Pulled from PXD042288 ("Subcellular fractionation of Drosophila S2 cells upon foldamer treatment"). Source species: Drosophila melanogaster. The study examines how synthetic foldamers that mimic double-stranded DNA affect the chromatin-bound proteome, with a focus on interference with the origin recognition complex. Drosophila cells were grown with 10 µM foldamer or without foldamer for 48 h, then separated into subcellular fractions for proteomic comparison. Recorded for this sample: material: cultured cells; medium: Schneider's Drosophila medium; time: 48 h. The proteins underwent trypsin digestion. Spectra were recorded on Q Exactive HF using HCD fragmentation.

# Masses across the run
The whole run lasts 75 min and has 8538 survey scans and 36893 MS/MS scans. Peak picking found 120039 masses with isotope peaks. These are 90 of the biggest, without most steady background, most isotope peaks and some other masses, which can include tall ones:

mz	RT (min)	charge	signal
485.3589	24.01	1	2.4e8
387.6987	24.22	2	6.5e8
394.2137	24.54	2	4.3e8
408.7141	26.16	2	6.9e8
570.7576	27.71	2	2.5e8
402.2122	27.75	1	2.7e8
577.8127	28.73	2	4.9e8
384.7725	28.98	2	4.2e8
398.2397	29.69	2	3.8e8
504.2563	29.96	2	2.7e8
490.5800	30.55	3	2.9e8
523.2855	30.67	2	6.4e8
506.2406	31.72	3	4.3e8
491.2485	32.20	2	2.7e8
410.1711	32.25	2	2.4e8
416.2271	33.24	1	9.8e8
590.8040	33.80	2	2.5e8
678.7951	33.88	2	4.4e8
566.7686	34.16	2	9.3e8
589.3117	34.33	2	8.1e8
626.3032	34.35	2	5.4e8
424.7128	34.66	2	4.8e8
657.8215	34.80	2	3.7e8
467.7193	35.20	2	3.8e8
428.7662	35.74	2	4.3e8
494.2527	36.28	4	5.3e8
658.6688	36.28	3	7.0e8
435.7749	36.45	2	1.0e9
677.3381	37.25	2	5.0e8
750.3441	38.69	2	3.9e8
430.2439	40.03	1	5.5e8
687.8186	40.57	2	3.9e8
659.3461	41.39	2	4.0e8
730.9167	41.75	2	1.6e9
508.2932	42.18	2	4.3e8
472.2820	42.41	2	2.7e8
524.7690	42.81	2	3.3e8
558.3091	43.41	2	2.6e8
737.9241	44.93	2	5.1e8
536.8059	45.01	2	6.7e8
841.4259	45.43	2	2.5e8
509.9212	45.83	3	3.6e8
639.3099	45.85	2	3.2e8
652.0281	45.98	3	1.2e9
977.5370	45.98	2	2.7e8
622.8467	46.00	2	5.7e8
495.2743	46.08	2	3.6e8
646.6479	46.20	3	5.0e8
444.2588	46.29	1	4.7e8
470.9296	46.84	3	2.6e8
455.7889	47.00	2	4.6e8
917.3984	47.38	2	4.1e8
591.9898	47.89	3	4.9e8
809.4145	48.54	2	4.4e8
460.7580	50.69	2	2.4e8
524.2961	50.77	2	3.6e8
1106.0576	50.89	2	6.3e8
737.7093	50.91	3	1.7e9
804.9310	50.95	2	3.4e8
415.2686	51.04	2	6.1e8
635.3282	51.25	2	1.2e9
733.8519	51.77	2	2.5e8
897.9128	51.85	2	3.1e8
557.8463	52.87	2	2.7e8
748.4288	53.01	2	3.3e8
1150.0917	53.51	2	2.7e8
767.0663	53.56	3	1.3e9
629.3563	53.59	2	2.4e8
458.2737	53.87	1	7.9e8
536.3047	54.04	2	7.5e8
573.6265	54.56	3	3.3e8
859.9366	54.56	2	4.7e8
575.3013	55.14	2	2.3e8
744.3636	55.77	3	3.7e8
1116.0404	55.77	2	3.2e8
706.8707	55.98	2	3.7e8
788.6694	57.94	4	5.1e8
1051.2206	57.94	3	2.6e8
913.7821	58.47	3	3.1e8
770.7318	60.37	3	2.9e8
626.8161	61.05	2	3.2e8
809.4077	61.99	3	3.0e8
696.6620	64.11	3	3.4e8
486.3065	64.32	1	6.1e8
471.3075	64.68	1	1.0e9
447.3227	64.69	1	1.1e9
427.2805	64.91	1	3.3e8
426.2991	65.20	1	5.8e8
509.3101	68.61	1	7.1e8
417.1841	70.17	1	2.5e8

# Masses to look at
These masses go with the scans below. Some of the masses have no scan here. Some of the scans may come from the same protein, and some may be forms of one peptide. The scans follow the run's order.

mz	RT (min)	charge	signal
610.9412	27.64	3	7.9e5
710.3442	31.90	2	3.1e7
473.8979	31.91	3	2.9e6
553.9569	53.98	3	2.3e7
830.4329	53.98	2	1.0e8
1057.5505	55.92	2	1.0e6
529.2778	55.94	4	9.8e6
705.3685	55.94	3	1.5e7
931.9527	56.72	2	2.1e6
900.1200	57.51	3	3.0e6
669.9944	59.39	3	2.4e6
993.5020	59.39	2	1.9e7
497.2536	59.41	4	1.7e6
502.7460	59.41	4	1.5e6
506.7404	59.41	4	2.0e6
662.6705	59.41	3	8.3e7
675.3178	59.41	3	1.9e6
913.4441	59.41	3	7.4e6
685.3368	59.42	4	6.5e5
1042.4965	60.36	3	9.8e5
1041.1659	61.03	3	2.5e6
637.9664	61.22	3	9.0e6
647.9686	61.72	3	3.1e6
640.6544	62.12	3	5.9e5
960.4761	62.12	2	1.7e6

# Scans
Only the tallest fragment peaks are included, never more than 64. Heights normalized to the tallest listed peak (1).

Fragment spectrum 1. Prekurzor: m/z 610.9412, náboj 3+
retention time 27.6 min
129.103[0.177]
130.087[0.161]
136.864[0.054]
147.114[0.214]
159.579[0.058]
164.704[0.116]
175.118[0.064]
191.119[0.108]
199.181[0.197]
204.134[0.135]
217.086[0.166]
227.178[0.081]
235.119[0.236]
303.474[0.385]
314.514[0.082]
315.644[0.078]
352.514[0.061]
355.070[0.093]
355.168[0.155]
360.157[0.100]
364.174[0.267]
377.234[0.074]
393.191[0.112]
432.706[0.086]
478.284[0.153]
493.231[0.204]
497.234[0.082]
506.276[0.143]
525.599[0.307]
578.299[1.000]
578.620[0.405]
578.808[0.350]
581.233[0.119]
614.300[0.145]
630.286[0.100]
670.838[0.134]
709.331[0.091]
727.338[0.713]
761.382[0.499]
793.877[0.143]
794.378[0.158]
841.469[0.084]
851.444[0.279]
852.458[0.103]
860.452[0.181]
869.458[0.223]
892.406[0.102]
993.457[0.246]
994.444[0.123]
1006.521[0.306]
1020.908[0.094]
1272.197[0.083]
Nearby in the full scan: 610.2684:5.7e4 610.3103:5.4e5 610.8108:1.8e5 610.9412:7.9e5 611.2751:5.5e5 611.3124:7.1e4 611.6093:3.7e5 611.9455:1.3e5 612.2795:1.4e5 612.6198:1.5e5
Fragment ions: none made
Possible sequences: unassigned

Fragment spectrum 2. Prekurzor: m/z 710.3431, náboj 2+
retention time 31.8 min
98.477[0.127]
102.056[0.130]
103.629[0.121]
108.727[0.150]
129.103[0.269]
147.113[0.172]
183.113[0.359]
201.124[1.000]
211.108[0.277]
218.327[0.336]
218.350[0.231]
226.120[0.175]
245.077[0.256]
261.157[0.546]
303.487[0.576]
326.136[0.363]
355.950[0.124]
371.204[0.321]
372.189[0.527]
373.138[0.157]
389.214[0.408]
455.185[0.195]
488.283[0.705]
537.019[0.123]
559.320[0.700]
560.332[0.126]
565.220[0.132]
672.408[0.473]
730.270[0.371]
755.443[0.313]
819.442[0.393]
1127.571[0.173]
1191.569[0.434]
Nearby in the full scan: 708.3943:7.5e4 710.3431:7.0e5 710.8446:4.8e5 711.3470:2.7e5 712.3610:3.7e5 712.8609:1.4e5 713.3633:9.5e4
Fragment ions: 201.124 -> a2 | 488.283 -> y4 | 559.320 -> y5 | 261.157 -> y2 | 372.189 -> y3-NH3 | 672.408 -> y6 | 1191.569 -> y10 | 389.214 -> y3 | 819.442 -> y7 | 730.270 -> b6-H2O | 326.136 -> b3-H2O | 371.204 -> y3-H2O | 755.443 -> y7-CH4SO | 211.108 -> b2-H2O | 129.103 -> y1-H2O | 245.077 -> internal DE | 1127.571 -> y10-CH4SO | 147.113 -> y1 | 373.138 -> internal DEQ | 102.056 -> a1
Possible sequences:
1. EVDEQM[+15.9949]LAVQNK 0.99
Protein: Tubulin beta-3 chain (betaTub60D, P08841)

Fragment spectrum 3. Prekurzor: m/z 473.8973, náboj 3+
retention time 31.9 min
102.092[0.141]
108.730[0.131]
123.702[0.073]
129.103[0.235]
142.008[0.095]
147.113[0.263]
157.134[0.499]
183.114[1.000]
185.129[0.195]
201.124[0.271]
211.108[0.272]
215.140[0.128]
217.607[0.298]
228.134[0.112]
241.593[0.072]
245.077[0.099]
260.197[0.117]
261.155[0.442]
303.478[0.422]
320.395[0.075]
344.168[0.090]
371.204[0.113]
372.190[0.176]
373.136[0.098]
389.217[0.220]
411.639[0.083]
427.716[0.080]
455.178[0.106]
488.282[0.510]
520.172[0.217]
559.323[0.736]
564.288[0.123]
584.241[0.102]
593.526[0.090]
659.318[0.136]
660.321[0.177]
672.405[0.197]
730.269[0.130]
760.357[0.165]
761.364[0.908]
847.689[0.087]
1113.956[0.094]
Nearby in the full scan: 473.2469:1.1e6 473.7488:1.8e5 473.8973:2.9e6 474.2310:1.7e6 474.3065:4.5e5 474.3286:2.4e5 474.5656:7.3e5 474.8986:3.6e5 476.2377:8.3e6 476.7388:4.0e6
The same neutral mass as scan 2, in a different charge state and at about the same time. Shared peaks include scan 2's y1, y2, y3, y4, y5 and y6.
Fragment ions: 559.323 -> y5 | 488.282 -> y4 | 261.155 -> y2 | 211.108 -> b2-H2O | 201.124 -> a2 | 147.113 -> y1 | 129.103 -> y1-H2O | 389.217 -> y3 | 520.172 -> internal DEQM[+15.9949] | 672.405 -> y6 | 372.190 -> y3-NH3 | 730.269 -> b6-H2O | 371.204 -> y3-H2O | 455.178 -> b4-H2O | 373.136 -> internal DEQ
Possible sequences:
1. EVDEQM[+15.9949]LAVQNK 0.99
Protein: Tubulin beta-3 chain (betaTub60D, P08841)

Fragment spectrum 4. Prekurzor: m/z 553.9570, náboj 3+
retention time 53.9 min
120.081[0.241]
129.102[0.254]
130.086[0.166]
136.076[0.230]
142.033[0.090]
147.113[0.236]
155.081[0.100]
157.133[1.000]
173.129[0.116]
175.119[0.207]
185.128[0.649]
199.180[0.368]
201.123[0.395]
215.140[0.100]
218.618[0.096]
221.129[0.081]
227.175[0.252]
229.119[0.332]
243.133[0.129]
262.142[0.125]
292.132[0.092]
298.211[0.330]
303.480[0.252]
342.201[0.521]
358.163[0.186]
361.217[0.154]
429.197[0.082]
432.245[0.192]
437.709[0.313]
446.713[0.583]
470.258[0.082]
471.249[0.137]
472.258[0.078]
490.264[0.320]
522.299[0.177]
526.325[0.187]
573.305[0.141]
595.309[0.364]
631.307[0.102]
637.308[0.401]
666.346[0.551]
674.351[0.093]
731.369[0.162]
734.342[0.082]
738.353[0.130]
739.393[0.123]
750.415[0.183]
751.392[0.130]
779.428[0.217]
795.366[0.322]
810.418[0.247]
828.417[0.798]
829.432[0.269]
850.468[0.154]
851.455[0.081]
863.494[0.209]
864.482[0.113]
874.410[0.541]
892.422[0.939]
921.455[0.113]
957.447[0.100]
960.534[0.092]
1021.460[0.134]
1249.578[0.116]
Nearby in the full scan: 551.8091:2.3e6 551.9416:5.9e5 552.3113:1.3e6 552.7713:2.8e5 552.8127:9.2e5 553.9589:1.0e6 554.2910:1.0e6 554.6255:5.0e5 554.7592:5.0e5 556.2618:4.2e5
Fragment ions: 157.133 -> a2 | 892.422 -> y8 | 828.417 -> y8-CH4SO | 185.128 -> b2 | 446.713 -> y8++ | 874.410 -> y8-H2O | 342.201 -> internal LLD | 637.308 -> y5 | 201.123 -> internal LD-CO | 199.180 -> internal IL-CO | 229.119 -> internal LD | 298.211 -> b3 | 795.366 -> y7 | 490.264 -> y4 | 437.709 -> y8-H2O++ | 227.175 -> internal IL | 175.119 -> y1 | 526.325 -> b5 | 358.163 -> internal DLE | 731.369 -> y7-CH4SO | 361.217 -> y3 | 1021.460 -> y9 | 738.353 -> y6 | 243.133 -> internal LE | 1249.578 -> y11 | 155.081 -> internal PG | 215.140 -> internal LE-CO | 674.351 -> y6-CH4SO | 472.258 -> y4-H2O
Possible sequences:
1. AILLDLEPGTM[+15.9949]ESVR 0.99
Protein: Tubulin beta-3 chain (betaTub60D, P08841)

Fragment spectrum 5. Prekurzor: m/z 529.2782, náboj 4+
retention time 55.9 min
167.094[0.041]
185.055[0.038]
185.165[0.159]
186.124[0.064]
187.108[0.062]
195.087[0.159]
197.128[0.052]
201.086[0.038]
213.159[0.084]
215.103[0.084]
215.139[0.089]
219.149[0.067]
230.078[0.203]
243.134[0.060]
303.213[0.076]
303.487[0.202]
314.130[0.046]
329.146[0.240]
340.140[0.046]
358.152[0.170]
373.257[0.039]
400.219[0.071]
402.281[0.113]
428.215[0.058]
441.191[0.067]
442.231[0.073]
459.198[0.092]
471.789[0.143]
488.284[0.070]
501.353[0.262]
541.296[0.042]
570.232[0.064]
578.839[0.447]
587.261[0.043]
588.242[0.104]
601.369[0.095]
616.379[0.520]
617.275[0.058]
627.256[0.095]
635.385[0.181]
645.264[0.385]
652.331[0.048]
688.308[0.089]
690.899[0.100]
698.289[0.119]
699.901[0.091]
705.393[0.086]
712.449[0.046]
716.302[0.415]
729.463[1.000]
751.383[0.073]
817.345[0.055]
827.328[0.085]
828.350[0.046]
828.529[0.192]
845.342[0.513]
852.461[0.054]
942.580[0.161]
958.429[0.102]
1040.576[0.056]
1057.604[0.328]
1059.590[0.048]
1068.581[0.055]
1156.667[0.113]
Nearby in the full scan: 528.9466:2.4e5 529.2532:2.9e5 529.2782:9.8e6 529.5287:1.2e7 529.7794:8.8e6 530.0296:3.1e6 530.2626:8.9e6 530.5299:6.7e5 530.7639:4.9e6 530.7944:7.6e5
Fragment ions: 729.463 -> y6 | 616.379 -> y5 | 845.342 -> b8 | 578.839 -> y10++ | 716.302 -> b7 | 645.264 -> b6 | 1057.604 -> y9 | 501.353 -> y4 | 329.146 -> internal VDN | 230.078 -> internal DN | 828.529 -> y7 | 635.385 -> y11++ | 358.152 -> b3 | 942.580 -> y8 | 185.165 -> internal LV-CO | 195.087 -> b2 | 471.789 -> y8++ | 698.289 -> b7-H2O | 402.281 -> y3 | 1156.667 -> y10 | 588.242 -> b5 | 958.429 -> b9 | 690.899 -> y12-H2O++ | 627.256 -> b6-H2O | 459.198 -> b4 | 699.901 -> y12++ | 215.139 -> internal EL-CO | 688.308 -> a7 | 827.328 -> b8-H2O | 213.159 -> internal LV | 215.103 -> internal VD | 303.213 -> y2 | 442.231 -> internal LVDN | 441.191 -> b4-H2O | 570.232 -> b5-H2O | 187.108 -> internal VD-CO | 243.134 -> internal EL | 428.215 -> internal VDNV | 1040.576 -> y9-NH3 | 817.345 -> a8 | 314.130 -> b6-H2O++ | 340.140 -> b3-H2O | 167.094 -> a2 | 201.086 -> internal AE
Possible sequences:
1. GHYTEGAELVDNVLDVVRK 0.98
Protein: Tubulin beta-3 chain (betaTub60D, P08841)

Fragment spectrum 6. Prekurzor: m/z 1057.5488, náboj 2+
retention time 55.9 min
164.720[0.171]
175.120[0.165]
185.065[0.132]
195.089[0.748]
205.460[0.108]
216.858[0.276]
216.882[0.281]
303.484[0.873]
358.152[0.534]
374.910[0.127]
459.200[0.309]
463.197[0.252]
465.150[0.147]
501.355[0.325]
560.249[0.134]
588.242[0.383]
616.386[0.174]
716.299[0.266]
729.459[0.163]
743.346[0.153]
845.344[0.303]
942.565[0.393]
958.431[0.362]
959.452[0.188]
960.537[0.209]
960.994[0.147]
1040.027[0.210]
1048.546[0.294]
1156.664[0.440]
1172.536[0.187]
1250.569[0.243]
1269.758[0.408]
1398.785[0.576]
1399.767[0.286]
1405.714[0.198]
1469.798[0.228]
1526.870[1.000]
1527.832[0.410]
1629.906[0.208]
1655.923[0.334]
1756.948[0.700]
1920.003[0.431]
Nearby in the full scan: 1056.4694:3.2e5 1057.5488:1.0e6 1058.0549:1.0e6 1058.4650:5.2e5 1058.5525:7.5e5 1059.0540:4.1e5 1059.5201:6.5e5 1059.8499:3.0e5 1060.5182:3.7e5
Same neutral mass as scan 5, in a different charge state and at about the same time. Recurring here: that scan's b7, b8, b9, y4, y5, y6, y8 and y10.
Fragment ions: 1526.870 -> y14 | 195.089 -> b2 | 1756.948 -> y16 | 1398.785 -> y12 | 358.152 -> b3 | 1156.664 -> y10 | 1920.003 -> y17 | 1269.758 -> y11 | 942.565 -> y8 | 588.242 -> b5 | 958.431 -> b9 | 1655.923 -> y15 | 501.355 -> y4 | 459.200 -> b4 | 845.344 -> b8 | 1048.546 -> p-H2O++ | 716.299 -> b7 | 1172.536 -> b11 | 616.386 -> y5 | 729.459 -> y6 | 560.249 -> a5
Possible sequences:
1. GHYTEGAELVDNVLDVVRK 0.99
Protein: Tubulin beta-3 chain (betaTub60D, P08841)

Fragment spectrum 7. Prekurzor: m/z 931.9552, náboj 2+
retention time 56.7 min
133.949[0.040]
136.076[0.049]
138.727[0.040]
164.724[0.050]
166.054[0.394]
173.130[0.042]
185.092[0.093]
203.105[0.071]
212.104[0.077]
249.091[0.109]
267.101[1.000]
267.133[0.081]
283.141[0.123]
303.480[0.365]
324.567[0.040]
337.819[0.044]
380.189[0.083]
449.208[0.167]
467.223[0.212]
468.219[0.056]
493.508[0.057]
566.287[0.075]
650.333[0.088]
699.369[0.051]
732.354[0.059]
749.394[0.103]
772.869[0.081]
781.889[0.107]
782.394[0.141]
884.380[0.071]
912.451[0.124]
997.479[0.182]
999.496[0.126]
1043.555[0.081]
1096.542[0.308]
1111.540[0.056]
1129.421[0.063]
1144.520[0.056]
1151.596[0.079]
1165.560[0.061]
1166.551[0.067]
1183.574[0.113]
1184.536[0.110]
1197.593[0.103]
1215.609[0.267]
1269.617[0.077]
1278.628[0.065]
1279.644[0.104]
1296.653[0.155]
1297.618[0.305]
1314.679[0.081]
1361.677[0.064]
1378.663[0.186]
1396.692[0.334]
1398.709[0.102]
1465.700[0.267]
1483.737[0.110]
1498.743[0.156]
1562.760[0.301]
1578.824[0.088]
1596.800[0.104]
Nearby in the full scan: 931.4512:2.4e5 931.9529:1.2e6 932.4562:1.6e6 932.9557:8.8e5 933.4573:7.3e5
Fragment ions: 267.101 -> y2 | 166.054 -> y1 | 1396.692 -> b13 | 1297.618 -> b12 | 1562.760 -> y14 | 1465.700 -> y13 | 1215.609 -> y11 | 467.223 -> y4 | 1378.663 -> y12 | 449.208 -> y4-H2O | 782.394 -> y14++ isotope | 912.451 -> y8-H2O | 283.141 -> b3-H2O | 1184.536 -> b11 | 1483.737 -> b14 | 249.091 -> y2-H2O | 781.889 -> y14++ | 1596.800 -> b15 | 1197.593 -> y11-H2O | 185.092 -> internal PS | 380.189 -> y3 | 772.869 -> y14-H2O++ | 1314.679 -> y12-CH4SO | 1043.555 -> y9 | 212.104 -> internal NP | 566.287 -> y5 | 203.105 -> y2-CH4SO | 136.076 -> immonium Y
Possible sequences:
1. VSNPSYGDLNHLVSLTM[+15.9949] 0.99
Protein: Tubulin beta-3 chain (betaTub60D, P08841)

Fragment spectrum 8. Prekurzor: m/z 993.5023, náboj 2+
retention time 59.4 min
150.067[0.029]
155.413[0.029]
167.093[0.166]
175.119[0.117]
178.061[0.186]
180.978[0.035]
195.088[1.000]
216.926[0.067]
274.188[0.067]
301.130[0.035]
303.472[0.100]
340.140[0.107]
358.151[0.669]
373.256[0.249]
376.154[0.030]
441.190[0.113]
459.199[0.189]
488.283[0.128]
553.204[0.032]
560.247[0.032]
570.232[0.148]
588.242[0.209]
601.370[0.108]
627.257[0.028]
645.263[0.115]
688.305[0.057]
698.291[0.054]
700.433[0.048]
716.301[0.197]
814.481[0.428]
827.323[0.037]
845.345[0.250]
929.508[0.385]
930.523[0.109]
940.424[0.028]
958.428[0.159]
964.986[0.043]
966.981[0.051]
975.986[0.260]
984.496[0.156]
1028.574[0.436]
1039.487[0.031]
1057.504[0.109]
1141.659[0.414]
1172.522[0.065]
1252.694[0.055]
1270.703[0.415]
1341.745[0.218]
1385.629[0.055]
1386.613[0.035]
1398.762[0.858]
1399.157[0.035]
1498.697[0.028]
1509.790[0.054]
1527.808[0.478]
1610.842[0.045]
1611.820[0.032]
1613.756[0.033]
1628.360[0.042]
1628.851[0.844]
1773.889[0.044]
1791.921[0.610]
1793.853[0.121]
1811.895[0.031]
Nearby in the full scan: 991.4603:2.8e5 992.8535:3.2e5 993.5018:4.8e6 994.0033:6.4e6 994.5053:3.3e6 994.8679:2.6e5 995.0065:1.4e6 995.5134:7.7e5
Against scan 6, the neutral mass is about 128.09 Da lighter. The peaks in common include scan 6's b2, b3, b4, b5, b7, b8, b9 and b11. Moved by the same mass: that scan's y4 to 373.256 (y3 here), y5 to 488.283 (y4 here), y6 to 601.370 (y5 here), y8 to 814.481 (y7 here), y10 to 1028.574 (y9 here).
Fragment ions: 195.088 -> b2 | 1398.762 -> y13 | 1628.851 -> y15 | 358.151 -> b3 | 1791.921 -> y16 | 1527.808 -> y14 | 1028.574 -> y9 | 814.481 -> y7 | 1270.703 -> y11 | 1141.659 -> y10 | 929.508 -> y8 | 845.345 -> b8 | 373.256 -> y3 | 1341.745 -> y12 | 588.242 -> b5 | 716.301 -> b7 | 459.199 -> b4 | 167.093 -> a2 | 958.428 -> b9 | 984.496 -> p-H2O++ | 570.232 -> b5-H2O | 488.283 -> y4 | 175.119 -> y1 | 645.263 -> b6 | 441.190 -> b4-H2O | 1057.504 -> b10 | 601.370 -> y5 | 340.140 -> b3-H2O | 274.188 -> y2 | 1172.522 -> b11 | 688.305 -> a7 | 1385.629 -> b13 | 1252.694 -> y11-H2O | 1509.790 -> y14-H2O | 698.291 -> b7-H2O | 700.433 -> y6 | 1610.842 -> y15-H2O | 1773.889 -> y16-H2O | 964.986 -> y17++ | 301.130 -> internal HY | 1613.756 -> b15 | 1611.820 -> y15-NH3 | 560.247 -> a5 | 1039.487 -> b10-H2O | 1811.895 -> b17 | 940.424 -> b9-H2O | 627.257 -> b6-H2O
Possible sequences:
1. GHYTEGAELVDNVLDVVR 0.99
Protein: Tubulin beta-3 chain (betaTub60D, P08841)

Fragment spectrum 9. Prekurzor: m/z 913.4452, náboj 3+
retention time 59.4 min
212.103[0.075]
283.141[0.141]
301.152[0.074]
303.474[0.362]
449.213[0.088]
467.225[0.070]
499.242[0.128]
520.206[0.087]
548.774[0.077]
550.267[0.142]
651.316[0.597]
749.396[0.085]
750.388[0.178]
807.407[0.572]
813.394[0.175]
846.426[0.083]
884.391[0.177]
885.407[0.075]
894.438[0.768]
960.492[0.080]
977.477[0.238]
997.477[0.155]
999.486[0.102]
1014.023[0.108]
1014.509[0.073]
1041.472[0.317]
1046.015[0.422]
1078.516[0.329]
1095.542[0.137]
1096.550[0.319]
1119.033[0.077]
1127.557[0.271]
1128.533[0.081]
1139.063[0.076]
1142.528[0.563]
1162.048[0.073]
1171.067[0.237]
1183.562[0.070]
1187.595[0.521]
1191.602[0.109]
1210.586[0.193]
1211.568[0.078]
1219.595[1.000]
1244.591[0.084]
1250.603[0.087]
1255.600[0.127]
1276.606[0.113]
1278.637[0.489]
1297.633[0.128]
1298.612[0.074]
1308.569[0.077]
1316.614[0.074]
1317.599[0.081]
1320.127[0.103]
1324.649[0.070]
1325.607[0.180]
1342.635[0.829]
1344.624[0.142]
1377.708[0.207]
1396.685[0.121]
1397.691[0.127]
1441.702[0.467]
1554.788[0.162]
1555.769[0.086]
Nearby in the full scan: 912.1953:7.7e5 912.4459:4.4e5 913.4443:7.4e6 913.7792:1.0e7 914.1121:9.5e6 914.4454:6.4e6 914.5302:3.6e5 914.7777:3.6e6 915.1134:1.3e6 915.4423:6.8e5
Against scan 7, the neutral mass is about 875.42 Da heavier. The peaks in common include scan 7's b12 and b13. Moved by the same mass: that scan's y1 to 1041.472 (y9 here), y2 to 1142.528 (y10 here), y3 to 1255.600 (y11 here), y4 to 1342.635 (y12 here), y5 to 1441.702 (y13 here).
Fragment ions: 1219.595 -> y22++ | 1342.635 -> y12 | 894.438 -> y8 | 651.316 -> y5 | 807.407 -> y7 | 1142.528 -> y10 | 1187.595 -> y22-CH4SO++ | 1278.637 -> y12-CH4SO | 1441.702 -> y13 | 1046.015 -> y19++ | 1078.516 -> y10-CH4SO | 1041.472 -> y9 | 1127.557 -> y20++ | 977.477 -> y9-CH4SO | 1171.067 -> y21++ | 1377.708 -> y13-CH4SO | 1210.586 -> y22-H2O++ | 1325.607 -> y12-NH3 | 750.388 -> y6 | 813.394 -> y22+++ | 1554.788 -> y14 | 550.267 -> y4 | 283.141 -> b3-H2O | 1095.542 -> y20-CH4SO++ | 1297.633 -> b12 | 1397.691 -> b13 isotope | 1255.600 -> y11 | 1396.685 -> b13 | 1276.606 -> y23++ | 1191.602 -> y11-CH4SO | 1014.023 -> y19-CH4SO++ | 1320.127 -> y24++ | 449.213 -> y3 | 520.206 -> internal PSYGD | 846.426 -> y15++ | 1119.033 -> y20-NH3++ | 1139.063 -> y21-CH4SO++ | 212.103 -> internal NP | 301.152 -> b3 | 1162.048 -> y21-H2O++ | 467.225 -> b5-H2O | 1324.649 -> y12-H2O
Possible sequences:
1. VSNPSYGDLNHLVSLTM[+15.9949]SGVTTC[+58.0055]LR 0.90
Protein: Tubulin beta-3 chain (betaTub60D, P08841)

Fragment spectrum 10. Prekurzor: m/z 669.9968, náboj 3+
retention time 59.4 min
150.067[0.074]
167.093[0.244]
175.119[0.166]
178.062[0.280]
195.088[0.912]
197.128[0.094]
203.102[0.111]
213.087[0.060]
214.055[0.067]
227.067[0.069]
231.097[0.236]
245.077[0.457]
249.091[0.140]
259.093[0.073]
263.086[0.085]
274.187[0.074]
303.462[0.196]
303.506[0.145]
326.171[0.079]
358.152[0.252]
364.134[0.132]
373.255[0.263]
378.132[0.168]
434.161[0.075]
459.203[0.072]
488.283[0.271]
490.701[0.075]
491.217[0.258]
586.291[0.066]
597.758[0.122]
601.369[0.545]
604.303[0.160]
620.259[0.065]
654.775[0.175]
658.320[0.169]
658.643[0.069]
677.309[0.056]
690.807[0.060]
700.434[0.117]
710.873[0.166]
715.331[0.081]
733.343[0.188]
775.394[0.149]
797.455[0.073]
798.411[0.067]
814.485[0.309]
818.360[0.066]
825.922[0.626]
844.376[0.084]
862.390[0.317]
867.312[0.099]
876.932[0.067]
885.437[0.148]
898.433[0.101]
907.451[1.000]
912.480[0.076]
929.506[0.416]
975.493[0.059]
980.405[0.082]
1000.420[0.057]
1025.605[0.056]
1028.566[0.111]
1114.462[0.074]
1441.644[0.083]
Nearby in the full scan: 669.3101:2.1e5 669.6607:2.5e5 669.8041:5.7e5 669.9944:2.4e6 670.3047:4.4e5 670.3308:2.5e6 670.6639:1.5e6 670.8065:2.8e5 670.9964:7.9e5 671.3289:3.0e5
Against scan 8, this peptide measures about 21.98 Da heavier. Recurring here: scan 8's y2, y3, y4, y5, y6, y7, y8 and y9. Shifted by that mass: that scan's b8 to 867.312, b9 to 980.405.
Fragment ions: 907.451 -> y16++ | 195.088 -> b2 | 825.922 -> y15++ | 601.369 -> y5 | 929.506 -> y8 | 814.485 -> y7 | 488.283 -> y4 | 373.255 -> y3 | 358.152 -> b3 | 167.093 -> a2 | 231.097 -> internal TE | 654.775 -> b12++ | 710.873 -> y13++ | 175.119 -> y1 | 775.394 -> y14++ | 597.758 -> b11++ | 700.434 -> y6 | 203.102 -> internal TE-CO | 1028.566 -> y9 | 898.433 -> y16-H2O++ | 867.312 -> b8 | 980.405 -> b9 | 912.480 -> y8-NH3 | 490.701 -> b9++ | 434.161 -> b8++ | 274.187 -> y2 | 797.455 -> y7-NH3 | 459.203 -> b4 | 818.360 -> b15++ | 213.087 -> internal TE-H2O
Possible sequences:
1. GHYTEGAELVDNVLDVVR with a sodium ion in place of a proton (+21.982 Da) (unlocalised) 0.90
Protein: Tubulin beta-3 chain (betaTub60D, P08841)

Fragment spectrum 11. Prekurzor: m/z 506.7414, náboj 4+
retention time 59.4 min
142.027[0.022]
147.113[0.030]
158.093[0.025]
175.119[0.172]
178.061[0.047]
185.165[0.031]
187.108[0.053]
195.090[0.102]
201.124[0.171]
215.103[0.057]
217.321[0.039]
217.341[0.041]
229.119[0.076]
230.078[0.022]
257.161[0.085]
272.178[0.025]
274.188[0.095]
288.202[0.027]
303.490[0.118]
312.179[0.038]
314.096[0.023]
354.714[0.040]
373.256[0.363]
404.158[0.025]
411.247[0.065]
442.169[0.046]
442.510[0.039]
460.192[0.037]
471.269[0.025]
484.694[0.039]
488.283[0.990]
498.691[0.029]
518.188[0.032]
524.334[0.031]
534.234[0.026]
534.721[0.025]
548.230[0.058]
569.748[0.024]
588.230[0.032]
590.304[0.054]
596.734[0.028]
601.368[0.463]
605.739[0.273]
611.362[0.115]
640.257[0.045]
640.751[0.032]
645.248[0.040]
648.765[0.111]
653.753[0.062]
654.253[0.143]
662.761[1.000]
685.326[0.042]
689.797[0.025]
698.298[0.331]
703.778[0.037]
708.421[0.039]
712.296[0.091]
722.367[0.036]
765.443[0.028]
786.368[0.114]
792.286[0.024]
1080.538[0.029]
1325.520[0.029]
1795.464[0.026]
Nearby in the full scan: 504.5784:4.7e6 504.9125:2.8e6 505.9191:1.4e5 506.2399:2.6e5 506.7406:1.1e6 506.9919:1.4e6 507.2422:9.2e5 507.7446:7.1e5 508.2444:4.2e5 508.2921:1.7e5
Against scan 8, this peptide measures about 37.95 Da heavier. Shared peaks include scan 8's b2, y1, y2, y3, y4 and y5.
Fragment ions: 662.761 -> b12++ | 488.283 -> y4 | 601.368 -> y5 | 373.256 -> y3 | 605.739 -> b11++ | 175.119 -> y1 | 201.124 -> internal LD-CO | 654.253 -> b12-NH3++ | 195.090 -> b2 | 274.188 -> y2 | 712.296 -> b13++ | 257.161 -> y2-NH3 | 229.119 -> internal LD | 653.753 -> b12-H2O++ | 548.230 -> b10++ | 215.103 -> internal VD | 187.108 -> internal VD-CO | 703.778 -> b13-NH3++ | 498.691 -> b9++ | 596.734 -> b11-H2O++ | 158.093 -> y1-NH3 | 230.078 -> internal DN
Possible sequences:
1. GHYTEGAELVDNVLDVVR + a calcium ion in place of two protons (+37.947 Da) (site open) 0.90
Protein: Tubulin beta-3 chain (betaTub60D, P08841)

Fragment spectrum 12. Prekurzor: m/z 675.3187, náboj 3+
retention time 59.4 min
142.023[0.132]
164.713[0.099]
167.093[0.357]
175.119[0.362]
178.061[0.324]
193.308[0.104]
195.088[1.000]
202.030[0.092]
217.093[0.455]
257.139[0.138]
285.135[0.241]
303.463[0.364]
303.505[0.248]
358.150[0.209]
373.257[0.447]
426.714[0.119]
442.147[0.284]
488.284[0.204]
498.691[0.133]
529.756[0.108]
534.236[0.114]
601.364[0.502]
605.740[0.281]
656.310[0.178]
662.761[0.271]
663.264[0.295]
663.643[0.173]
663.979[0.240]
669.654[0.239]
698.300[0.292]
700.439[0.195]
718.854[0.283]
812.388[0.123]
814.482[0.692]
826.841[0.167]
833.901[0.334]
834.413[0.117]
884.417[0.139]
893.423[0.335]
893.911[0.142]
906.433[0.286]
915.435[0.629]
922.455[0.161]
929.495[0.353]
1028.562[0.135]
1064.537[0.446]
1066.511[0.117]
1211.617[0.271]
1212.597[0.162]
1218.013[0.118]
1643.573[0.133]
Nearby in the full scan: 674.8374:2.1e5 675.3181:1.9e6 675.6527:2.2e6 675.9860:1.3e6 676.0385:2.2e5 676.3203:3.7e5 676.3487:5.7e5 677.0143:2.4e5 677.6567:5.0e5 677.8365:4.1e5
The same neutral mass as scan 11, in a different charge state and at about the same time. Recurring here: scan 11's b2, b9++, b11++, b12++, y1, y3, y4 and y5.
Fragment ions: 195.088 -> b2 | 814.482 -> y7 | 915.435 -> y16++ | 601.364 -> y5 | 373.257 -> y3 | 175.119 -> y1 | 167.093 -> a2 | 929.495 -> y8 | 833.901 -> y15++ | 663.264 -> b12++ isotope | 698.300 -> b7-H2O | 906.433 -> y16-H2O++ | 442.147 -> b8++ | 718.854 -> y13++ | 605.740 -> b11++ | 662.761 -> b12++ | 669.654 -> p-NH3+++ | 358.150 -> b3 | 488.284 -> y4 | 700.439 -> y6 | 656.310 -> y17+++ | 1028.562 -> y9 | 498.691 -> b9++
Possible sequences:
1. GHYTEGAELVDNVLDVVR plus a calcium ion in place of two protons (+37.947 Da), site not determined 0.90
Protein: Tubulin beta-3 chain (betaTub60D, P08841)

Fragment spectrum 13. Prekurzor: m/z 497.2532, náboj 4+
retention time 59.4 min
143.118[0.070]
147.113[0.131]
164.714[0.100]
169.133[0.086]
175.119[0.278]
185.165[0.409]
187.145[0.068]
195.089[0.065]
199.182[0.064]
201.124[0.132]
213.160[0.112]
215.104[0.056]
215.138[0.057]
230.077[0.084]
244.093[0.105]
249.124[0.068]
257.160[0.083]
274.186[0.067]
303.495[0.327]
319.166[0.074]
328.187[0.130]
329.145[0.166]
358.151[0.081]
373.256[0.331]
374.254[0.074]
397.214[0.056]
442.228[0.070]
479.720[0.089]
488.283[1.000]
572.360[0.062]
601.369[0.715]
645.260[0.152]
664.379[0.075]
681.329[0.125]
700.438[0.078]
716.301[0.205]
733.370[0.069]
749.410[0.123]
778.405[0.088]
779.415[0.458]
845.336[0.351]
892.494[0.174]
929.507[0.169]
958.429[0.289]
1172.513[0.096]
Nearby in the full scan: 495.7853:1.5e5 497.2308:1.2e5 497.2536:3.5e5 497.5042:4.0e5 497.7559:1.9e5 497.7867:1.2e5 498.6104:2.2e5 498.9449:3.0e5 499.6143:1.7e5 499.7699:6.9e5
The same neutral mass as scan 8, at another charge and at about the same time. The peaks in common include scan 8's b11, y1, y2, y3, y4, y5, y6 and y8.
Fragment ions: 488.283 -> y4 | 601.369 -> y5 | 185.165 -> internal LV-CO | 845.336 -> b8 | 373.256 -> y3 | 958.429 -> b9 | 175.119 -> y1 | 716.301 -> b7 | 929.507 -> y8 | 329.145 -> internal VDN | 645.260 -> b6 | 328.187 -> internal LVD | 213.160 -> internal LV | 1172.513 -> b11 | 479.720 -> b9++ | 230.077 -> internal DN | 257.160 -> y2-NH3 | 358.151 -> b3 | 700.438 -> y6 | 442.228 -> internal LVDN | 274.186 -> y2 | 195.089 -> b2 | 215.104 -> internal VD
Possible sequences:
1. GHYTEGAELVDNVLDVVR 0.99
Protein: Tubulin beta-3 chain (betaTub60D, P08841)

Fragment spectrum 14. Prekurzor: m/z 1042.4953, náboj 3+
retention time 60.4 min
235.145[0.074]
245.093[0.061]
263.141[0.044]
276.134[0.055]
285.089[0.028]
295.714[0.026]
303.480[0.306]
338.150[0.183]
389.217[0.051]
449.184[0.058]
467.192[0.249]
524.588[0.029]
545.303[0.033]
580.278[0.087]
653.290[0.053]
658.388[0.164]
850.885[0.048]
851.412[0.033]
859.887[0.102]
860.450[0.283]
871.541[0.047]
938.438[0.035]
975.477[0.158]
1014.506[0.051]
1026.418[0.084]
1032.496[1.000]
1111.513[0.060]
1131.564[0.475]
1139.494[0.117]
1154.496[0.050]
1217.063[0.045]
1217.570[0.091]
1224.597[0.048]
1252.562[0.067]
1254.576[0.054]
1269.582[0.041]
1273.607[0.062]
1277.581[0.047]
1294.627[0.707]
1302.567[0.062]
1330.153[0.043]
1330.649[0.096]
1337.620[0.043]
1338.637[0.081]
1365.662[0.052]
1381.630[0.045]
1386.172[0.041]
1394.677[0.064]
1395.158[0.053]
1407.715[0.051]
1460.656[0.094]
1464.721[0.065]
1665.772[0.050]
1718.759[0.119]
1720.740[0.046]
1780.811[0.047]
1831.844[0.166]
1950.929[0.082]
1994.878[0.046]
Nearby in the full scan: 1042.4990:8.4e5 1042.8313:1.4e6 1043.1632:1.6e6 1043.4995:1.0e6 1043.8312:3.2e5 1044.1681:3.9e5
Fragment ions: 1032.496 -> y9 | 1294.627 -> y11 | 1131.564 -> y10 | 860.450 -> y7 | 467.192 -> b3 | 338.150 -> b2 | 1831.844 -> b16 | 658.388 -> y5 | 975.477 -> y8 | 1718.759 -> b15 | 859.887 -> b15++ | 1330.649 -> y24++ isotope | 1460.656 -> b12 | 1217.570 -> y22++ isotope | 580.278 -> b4 | 1950.929 -> y18 | 235.145 -> internal YV-CO | 1464.721 -> y13 | 1394.677 -> y25++ | 1273.607 -> y23++ | 449.184 -> b3-H2O | 1407.715 -> y12 | 850.885 -> b15-H2O++ | 1780.811 -> y16 | 1277.581 -> y11-NH3 | 1217.063 -> y22++ | 263.141 -> internal YV | 1330.153 -> y24++ | 1386.172 -> y25-NH3++ | 545.303 -> y4
Possible sequences:
1. FW[+3.9949]EIISEEHGIDSNGIYVGDSDLQLER 0.90
Protein: Tubulin beta-3 chain (betaTub60D, P08841)

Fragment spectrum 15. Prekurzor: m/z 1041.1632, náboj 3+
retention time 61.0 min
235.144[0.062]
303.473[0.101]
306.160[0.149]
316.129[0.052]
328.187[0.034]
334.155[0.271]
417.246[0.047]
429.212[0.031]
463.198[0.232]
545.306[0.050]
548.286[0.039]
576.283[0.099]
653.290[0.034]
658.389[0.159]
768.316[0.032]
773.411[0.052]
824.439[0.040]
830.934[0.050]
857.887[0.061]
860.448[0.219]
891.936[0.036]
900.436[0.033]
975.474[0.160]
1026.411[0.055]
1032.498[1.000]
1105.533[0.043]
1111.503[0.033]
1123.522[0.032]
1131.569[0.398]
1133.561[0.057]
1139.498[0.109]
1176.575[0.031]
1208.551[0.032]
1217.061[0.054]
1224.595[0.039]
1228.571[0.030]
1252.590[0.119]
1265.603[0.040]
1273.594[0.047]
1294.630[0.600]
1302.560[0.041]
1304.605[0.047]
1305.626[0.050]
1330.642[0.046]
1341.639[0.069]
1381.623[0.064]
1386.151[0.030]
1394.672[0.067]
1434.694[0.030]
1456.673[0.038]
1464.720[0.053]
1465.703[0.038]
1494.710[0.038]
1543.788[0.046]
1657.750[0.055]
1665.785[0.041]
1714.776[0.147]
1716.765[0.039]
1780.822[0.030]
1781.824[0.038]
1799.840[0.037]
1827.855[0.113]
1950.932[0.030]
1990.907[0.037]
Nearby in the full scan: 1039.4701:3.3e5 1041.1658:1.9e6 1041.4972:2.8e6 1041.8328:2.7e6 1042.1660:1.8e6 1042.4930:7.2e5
Compared with scan 14, this peptide measures about 4.00 Da lighter. The peaks in common include scan 14's y10, y11, y13, y16, y18, y22++, y23++ and y25++. Moved by the same mass: scan 14's b2 to 334.155, b3 to 463.198, b4 to 576.283, b12 to 1456.673, b15 to 1714.776.
Fragment ions: 1032.498 -> y9 | 1294.630 -> y11 | 1131.569 -> y10 | 334.155 -> b2 | 463.198 -> b3 | 860.448 -> y7 | 975.474 -> y8 | 658.389 -> y5 | 306.160 -> a2 | 1714.776 -> b15 | 1827.855 -> b16 | 576.283 -> b4 | 1341.639 -> b11 | 1394.672 -> y25++ | 857.887 -> b15++ | 1657.750 -> b14 | 1217.061 -> y22++ | 1464.720 -> y13 | 773.411 -> y6 | 316.129 -> internal WE | 545.306 -> y4 | 417.246 -> y3 | 1273.594 -> y23++ | 1665.785 -> y15 | 548.286 -> a4 | 1781.824 -> y16 isotope | 1456.673 -> b12 | 1990.907 -> b17 | 1208.551 -> y22-NH3++ | 429.212 -> internal WEI | 1386.151 -> y25-NH3++ | 1228.571 -> b10 | 1780.822 -> y16 | 1950.932 -> y18
Possible sequences:
1. FWEIISEEHGIDSNGIYVGDSDLQLER 0.99
Protein: Tubulin beta-3 chain (betaTub60D, P08841)

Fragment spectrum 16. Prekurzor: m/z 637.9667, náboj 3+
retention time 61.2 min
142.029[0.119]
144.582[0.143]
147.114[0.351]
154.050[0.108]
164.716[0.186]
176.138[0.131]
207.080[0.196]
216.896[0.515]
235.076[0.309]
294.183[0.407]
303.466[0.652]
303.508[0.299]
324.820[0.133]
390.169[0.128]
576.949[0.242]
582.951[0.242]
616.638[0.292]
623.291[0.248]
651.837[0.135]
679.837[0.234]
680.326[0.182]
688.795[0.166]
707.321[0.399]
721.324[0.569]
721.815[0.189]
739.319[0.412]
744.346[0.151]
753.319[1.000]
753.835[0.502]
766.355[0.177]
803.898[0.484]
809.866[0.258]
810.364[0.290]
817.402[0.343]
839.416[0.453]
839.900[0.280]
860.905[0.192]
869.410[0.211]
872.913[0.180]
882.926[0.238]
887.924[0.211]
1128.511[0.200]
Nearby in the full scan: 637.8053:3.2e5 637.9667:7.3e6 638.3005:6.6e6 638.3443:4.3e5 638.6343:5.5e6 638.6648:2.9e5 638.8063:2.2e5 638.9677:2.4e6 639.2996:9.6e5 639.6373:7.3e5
Fragment ions: none made
Possible sequences: no peptide assigned

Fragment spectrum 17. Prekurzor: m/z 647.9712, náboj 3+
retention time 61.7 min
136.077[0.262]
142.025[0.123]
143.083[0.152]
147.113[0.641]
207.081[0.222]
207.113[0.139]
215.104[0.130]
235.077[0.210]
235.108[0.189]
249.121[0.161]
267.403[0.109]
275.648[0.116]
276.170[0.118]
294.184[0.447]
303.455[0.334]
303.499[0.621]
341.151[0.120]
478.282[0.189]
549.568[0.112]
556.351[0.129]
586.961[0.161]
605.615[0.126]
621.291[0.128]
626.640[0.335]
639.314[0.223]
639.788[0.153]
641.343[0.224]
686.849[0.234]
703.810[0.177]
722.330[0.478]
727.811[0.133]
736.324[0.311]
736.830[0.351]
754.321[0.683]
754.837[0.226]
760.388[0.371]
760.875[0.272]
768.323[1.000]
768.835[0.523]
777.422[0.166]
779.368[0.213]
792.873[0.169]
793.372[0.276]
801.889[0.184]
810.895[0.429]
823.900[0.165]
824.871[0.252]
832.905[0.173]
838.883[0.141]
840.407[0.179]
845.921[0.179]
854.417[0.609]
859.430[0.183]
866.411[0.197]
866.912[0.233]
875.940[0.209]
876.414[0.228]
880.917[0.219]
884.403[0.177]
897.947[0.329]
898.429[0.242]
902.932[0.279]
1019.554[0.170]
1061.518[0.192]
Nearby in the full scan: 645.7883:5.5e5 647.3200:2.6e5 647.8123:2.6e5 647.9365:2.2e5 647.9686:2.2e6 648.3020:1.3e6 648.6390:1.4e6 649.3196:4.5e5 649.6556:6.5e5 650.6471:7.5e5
Fragment ions: none made
Possible sequences: unidentified

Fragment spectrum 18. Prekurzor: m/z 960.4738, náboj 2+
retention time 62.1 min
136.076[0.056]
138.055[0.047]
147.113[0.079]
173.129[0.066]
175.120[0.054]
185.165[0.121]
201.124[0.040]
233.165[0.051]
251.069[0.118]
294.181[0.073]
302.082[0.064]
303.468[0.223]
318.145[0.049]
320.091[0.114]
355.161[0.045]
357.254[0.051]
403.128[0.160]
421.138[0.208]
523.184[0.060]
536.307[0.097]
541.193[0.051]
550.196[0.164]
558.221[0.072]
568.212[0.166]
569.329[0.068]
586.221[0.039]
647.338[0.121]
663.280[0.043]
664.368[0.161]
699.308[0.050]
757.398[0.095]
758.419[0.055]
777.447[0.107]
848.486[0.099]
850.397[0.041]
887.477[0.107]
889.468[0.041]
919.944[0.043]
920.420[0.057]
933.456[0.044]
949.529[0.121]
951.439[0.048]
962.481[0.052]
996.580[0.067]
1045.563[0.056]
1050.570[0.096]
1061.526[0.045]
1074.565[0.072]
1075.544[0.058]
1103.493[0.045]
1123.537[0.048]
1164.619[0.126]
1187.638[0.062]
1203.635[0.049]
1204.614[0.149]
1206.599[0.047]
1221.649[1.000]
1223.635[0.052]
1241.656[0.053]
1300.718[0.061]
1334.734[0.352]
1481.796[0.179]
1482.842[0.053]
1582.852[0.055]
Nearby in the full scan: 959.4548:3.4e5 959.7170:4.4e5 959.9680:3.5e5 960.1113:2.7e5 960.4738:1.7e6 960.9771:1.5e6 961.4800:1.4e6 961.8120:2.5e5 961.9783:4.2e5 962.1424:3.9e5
Fragment ions: 1221.649 -> y11 | 1334.734 -> y12 | 421.138 -> b4-H2O | 1481.796 -> y13 | 568.212 -> b5-H2O | 664.368 -> y5 | 1204.614 -> y11-NH3 | 1164.619 -> y10 | 647.338 -> y5-NH3 | 949.529 -> y8 | 251.069 -> b2 | 320.091 -> b3-H2O | 777.447 -> y6 | 848.486 -> y7 | 536.307 -> y4 | 1050.570 -> y9 | 147.113 -> y1 | 294.181 -> y2 | 558.221 -> a5 | 1582.852 -> y14 | 699.308 -> b6 | 1203.635 -> y11-H2O | 586.221 -> b5
Possible sequences:
1. M[+31.9898]SSTFIGNTTAIQELFK 0.85
Protein: Tubulin beta-3 chain (betaTub60D, P08841)

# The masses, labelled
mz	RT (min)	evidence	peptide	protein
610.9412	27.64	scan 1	not assigned	-
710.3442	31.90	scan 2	EVDEQM[+15.9949]LAVQNK	betaTub60D
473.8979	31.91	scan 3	EVDEQM[+15.9949]LAVQNK	betaTub60D
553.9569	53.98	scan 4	AILLDLEPGTM[+15.9949]ESVR	betaTub60D
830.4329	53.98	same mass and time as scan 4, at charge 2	AILLDLEPGTM[+15.9949]ESVR	betaTub60D
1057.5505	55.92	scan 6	GHYTEGAELVDNVLDVVRK	betaTub60D
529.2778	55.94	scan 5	GHYTEGAELVDNVLDVVRK	betaTub60D
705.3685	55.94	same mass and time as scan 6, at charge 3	GHYTEGAELVDNVLDVVRK	betaTub60D
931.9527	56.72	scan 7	VSNPSYGDLNHLVSLTM[+15.9949]	betaTub60D
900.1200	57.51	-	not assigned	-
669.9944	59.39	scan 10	GHYTEGAELVDNVLDVVR with a sodium ion in place of a proton (+21.982 Da); the site is not settled	betaTub60D
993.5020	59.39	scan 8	GHYTEGAELVDNVLDVVR	betaTub60D
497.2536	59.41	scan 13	GHYTEGAELVDNVLDVVR	betaTub60D
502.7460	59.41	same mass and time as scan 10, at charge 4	GHYTEGAELVDNVLDVVR plus a sodium ion in place of a proton (+21.982 Da), site not determined	betaTub60D
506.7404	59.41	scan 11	GHYTEGAELVDNVLDVVR, carrying a calcium ion in place of two protons (+37.947 Da) at an undetermined site	betaTub60D
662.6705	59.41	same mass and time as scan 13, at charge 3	GHYTEGAELVDNVLDVVR	betaTub60D
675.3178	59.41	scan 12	GHYTEGAELVDNVLDVVR plus a calcium ion in place of two protons (+37.947 Da), site not determined	betaTub60D
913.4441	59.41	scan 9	VSNPSYGDLNHLVSLTM[+15.9949]SGVTTC[+58.0055]LR	betaTub60D
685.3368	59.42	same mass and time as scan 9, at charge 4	VSNPSYGDLNHLVSLTM[+15.9949]SGVTTC[+58.0055]LR	betaTub60D
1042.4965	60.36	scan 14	FW[+3.9949]EIISEEHGIDSNGIYVGDSDLQLER	betaTub60D
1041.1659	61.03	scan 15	FWEIISEEHGIDSNGIYVGDSDLQLER	betaTub60D
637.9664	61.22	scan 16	not assigned	-
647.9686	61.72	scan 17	not assigned	-
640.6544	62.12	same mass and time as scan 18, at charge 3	M[+31.9898]SSTFIGNTTAIQELFK	betaTub60D
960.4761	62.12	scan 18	M[+31.9898]SSTFIGNTTAIQELFK	betaTub60D

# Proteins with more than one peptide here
- Scans 2, 3, 4, 5, 6, 7, 8, 9, 10, 11, 12, 13, 14, 15 and 18: 8 peptides of Tubulin beta-3 chain (betaTub60D, P08841). These scans cover residues 20-46, 69-83, 110-128, 223-247, 331-342 and 369-385 of its 454 residues.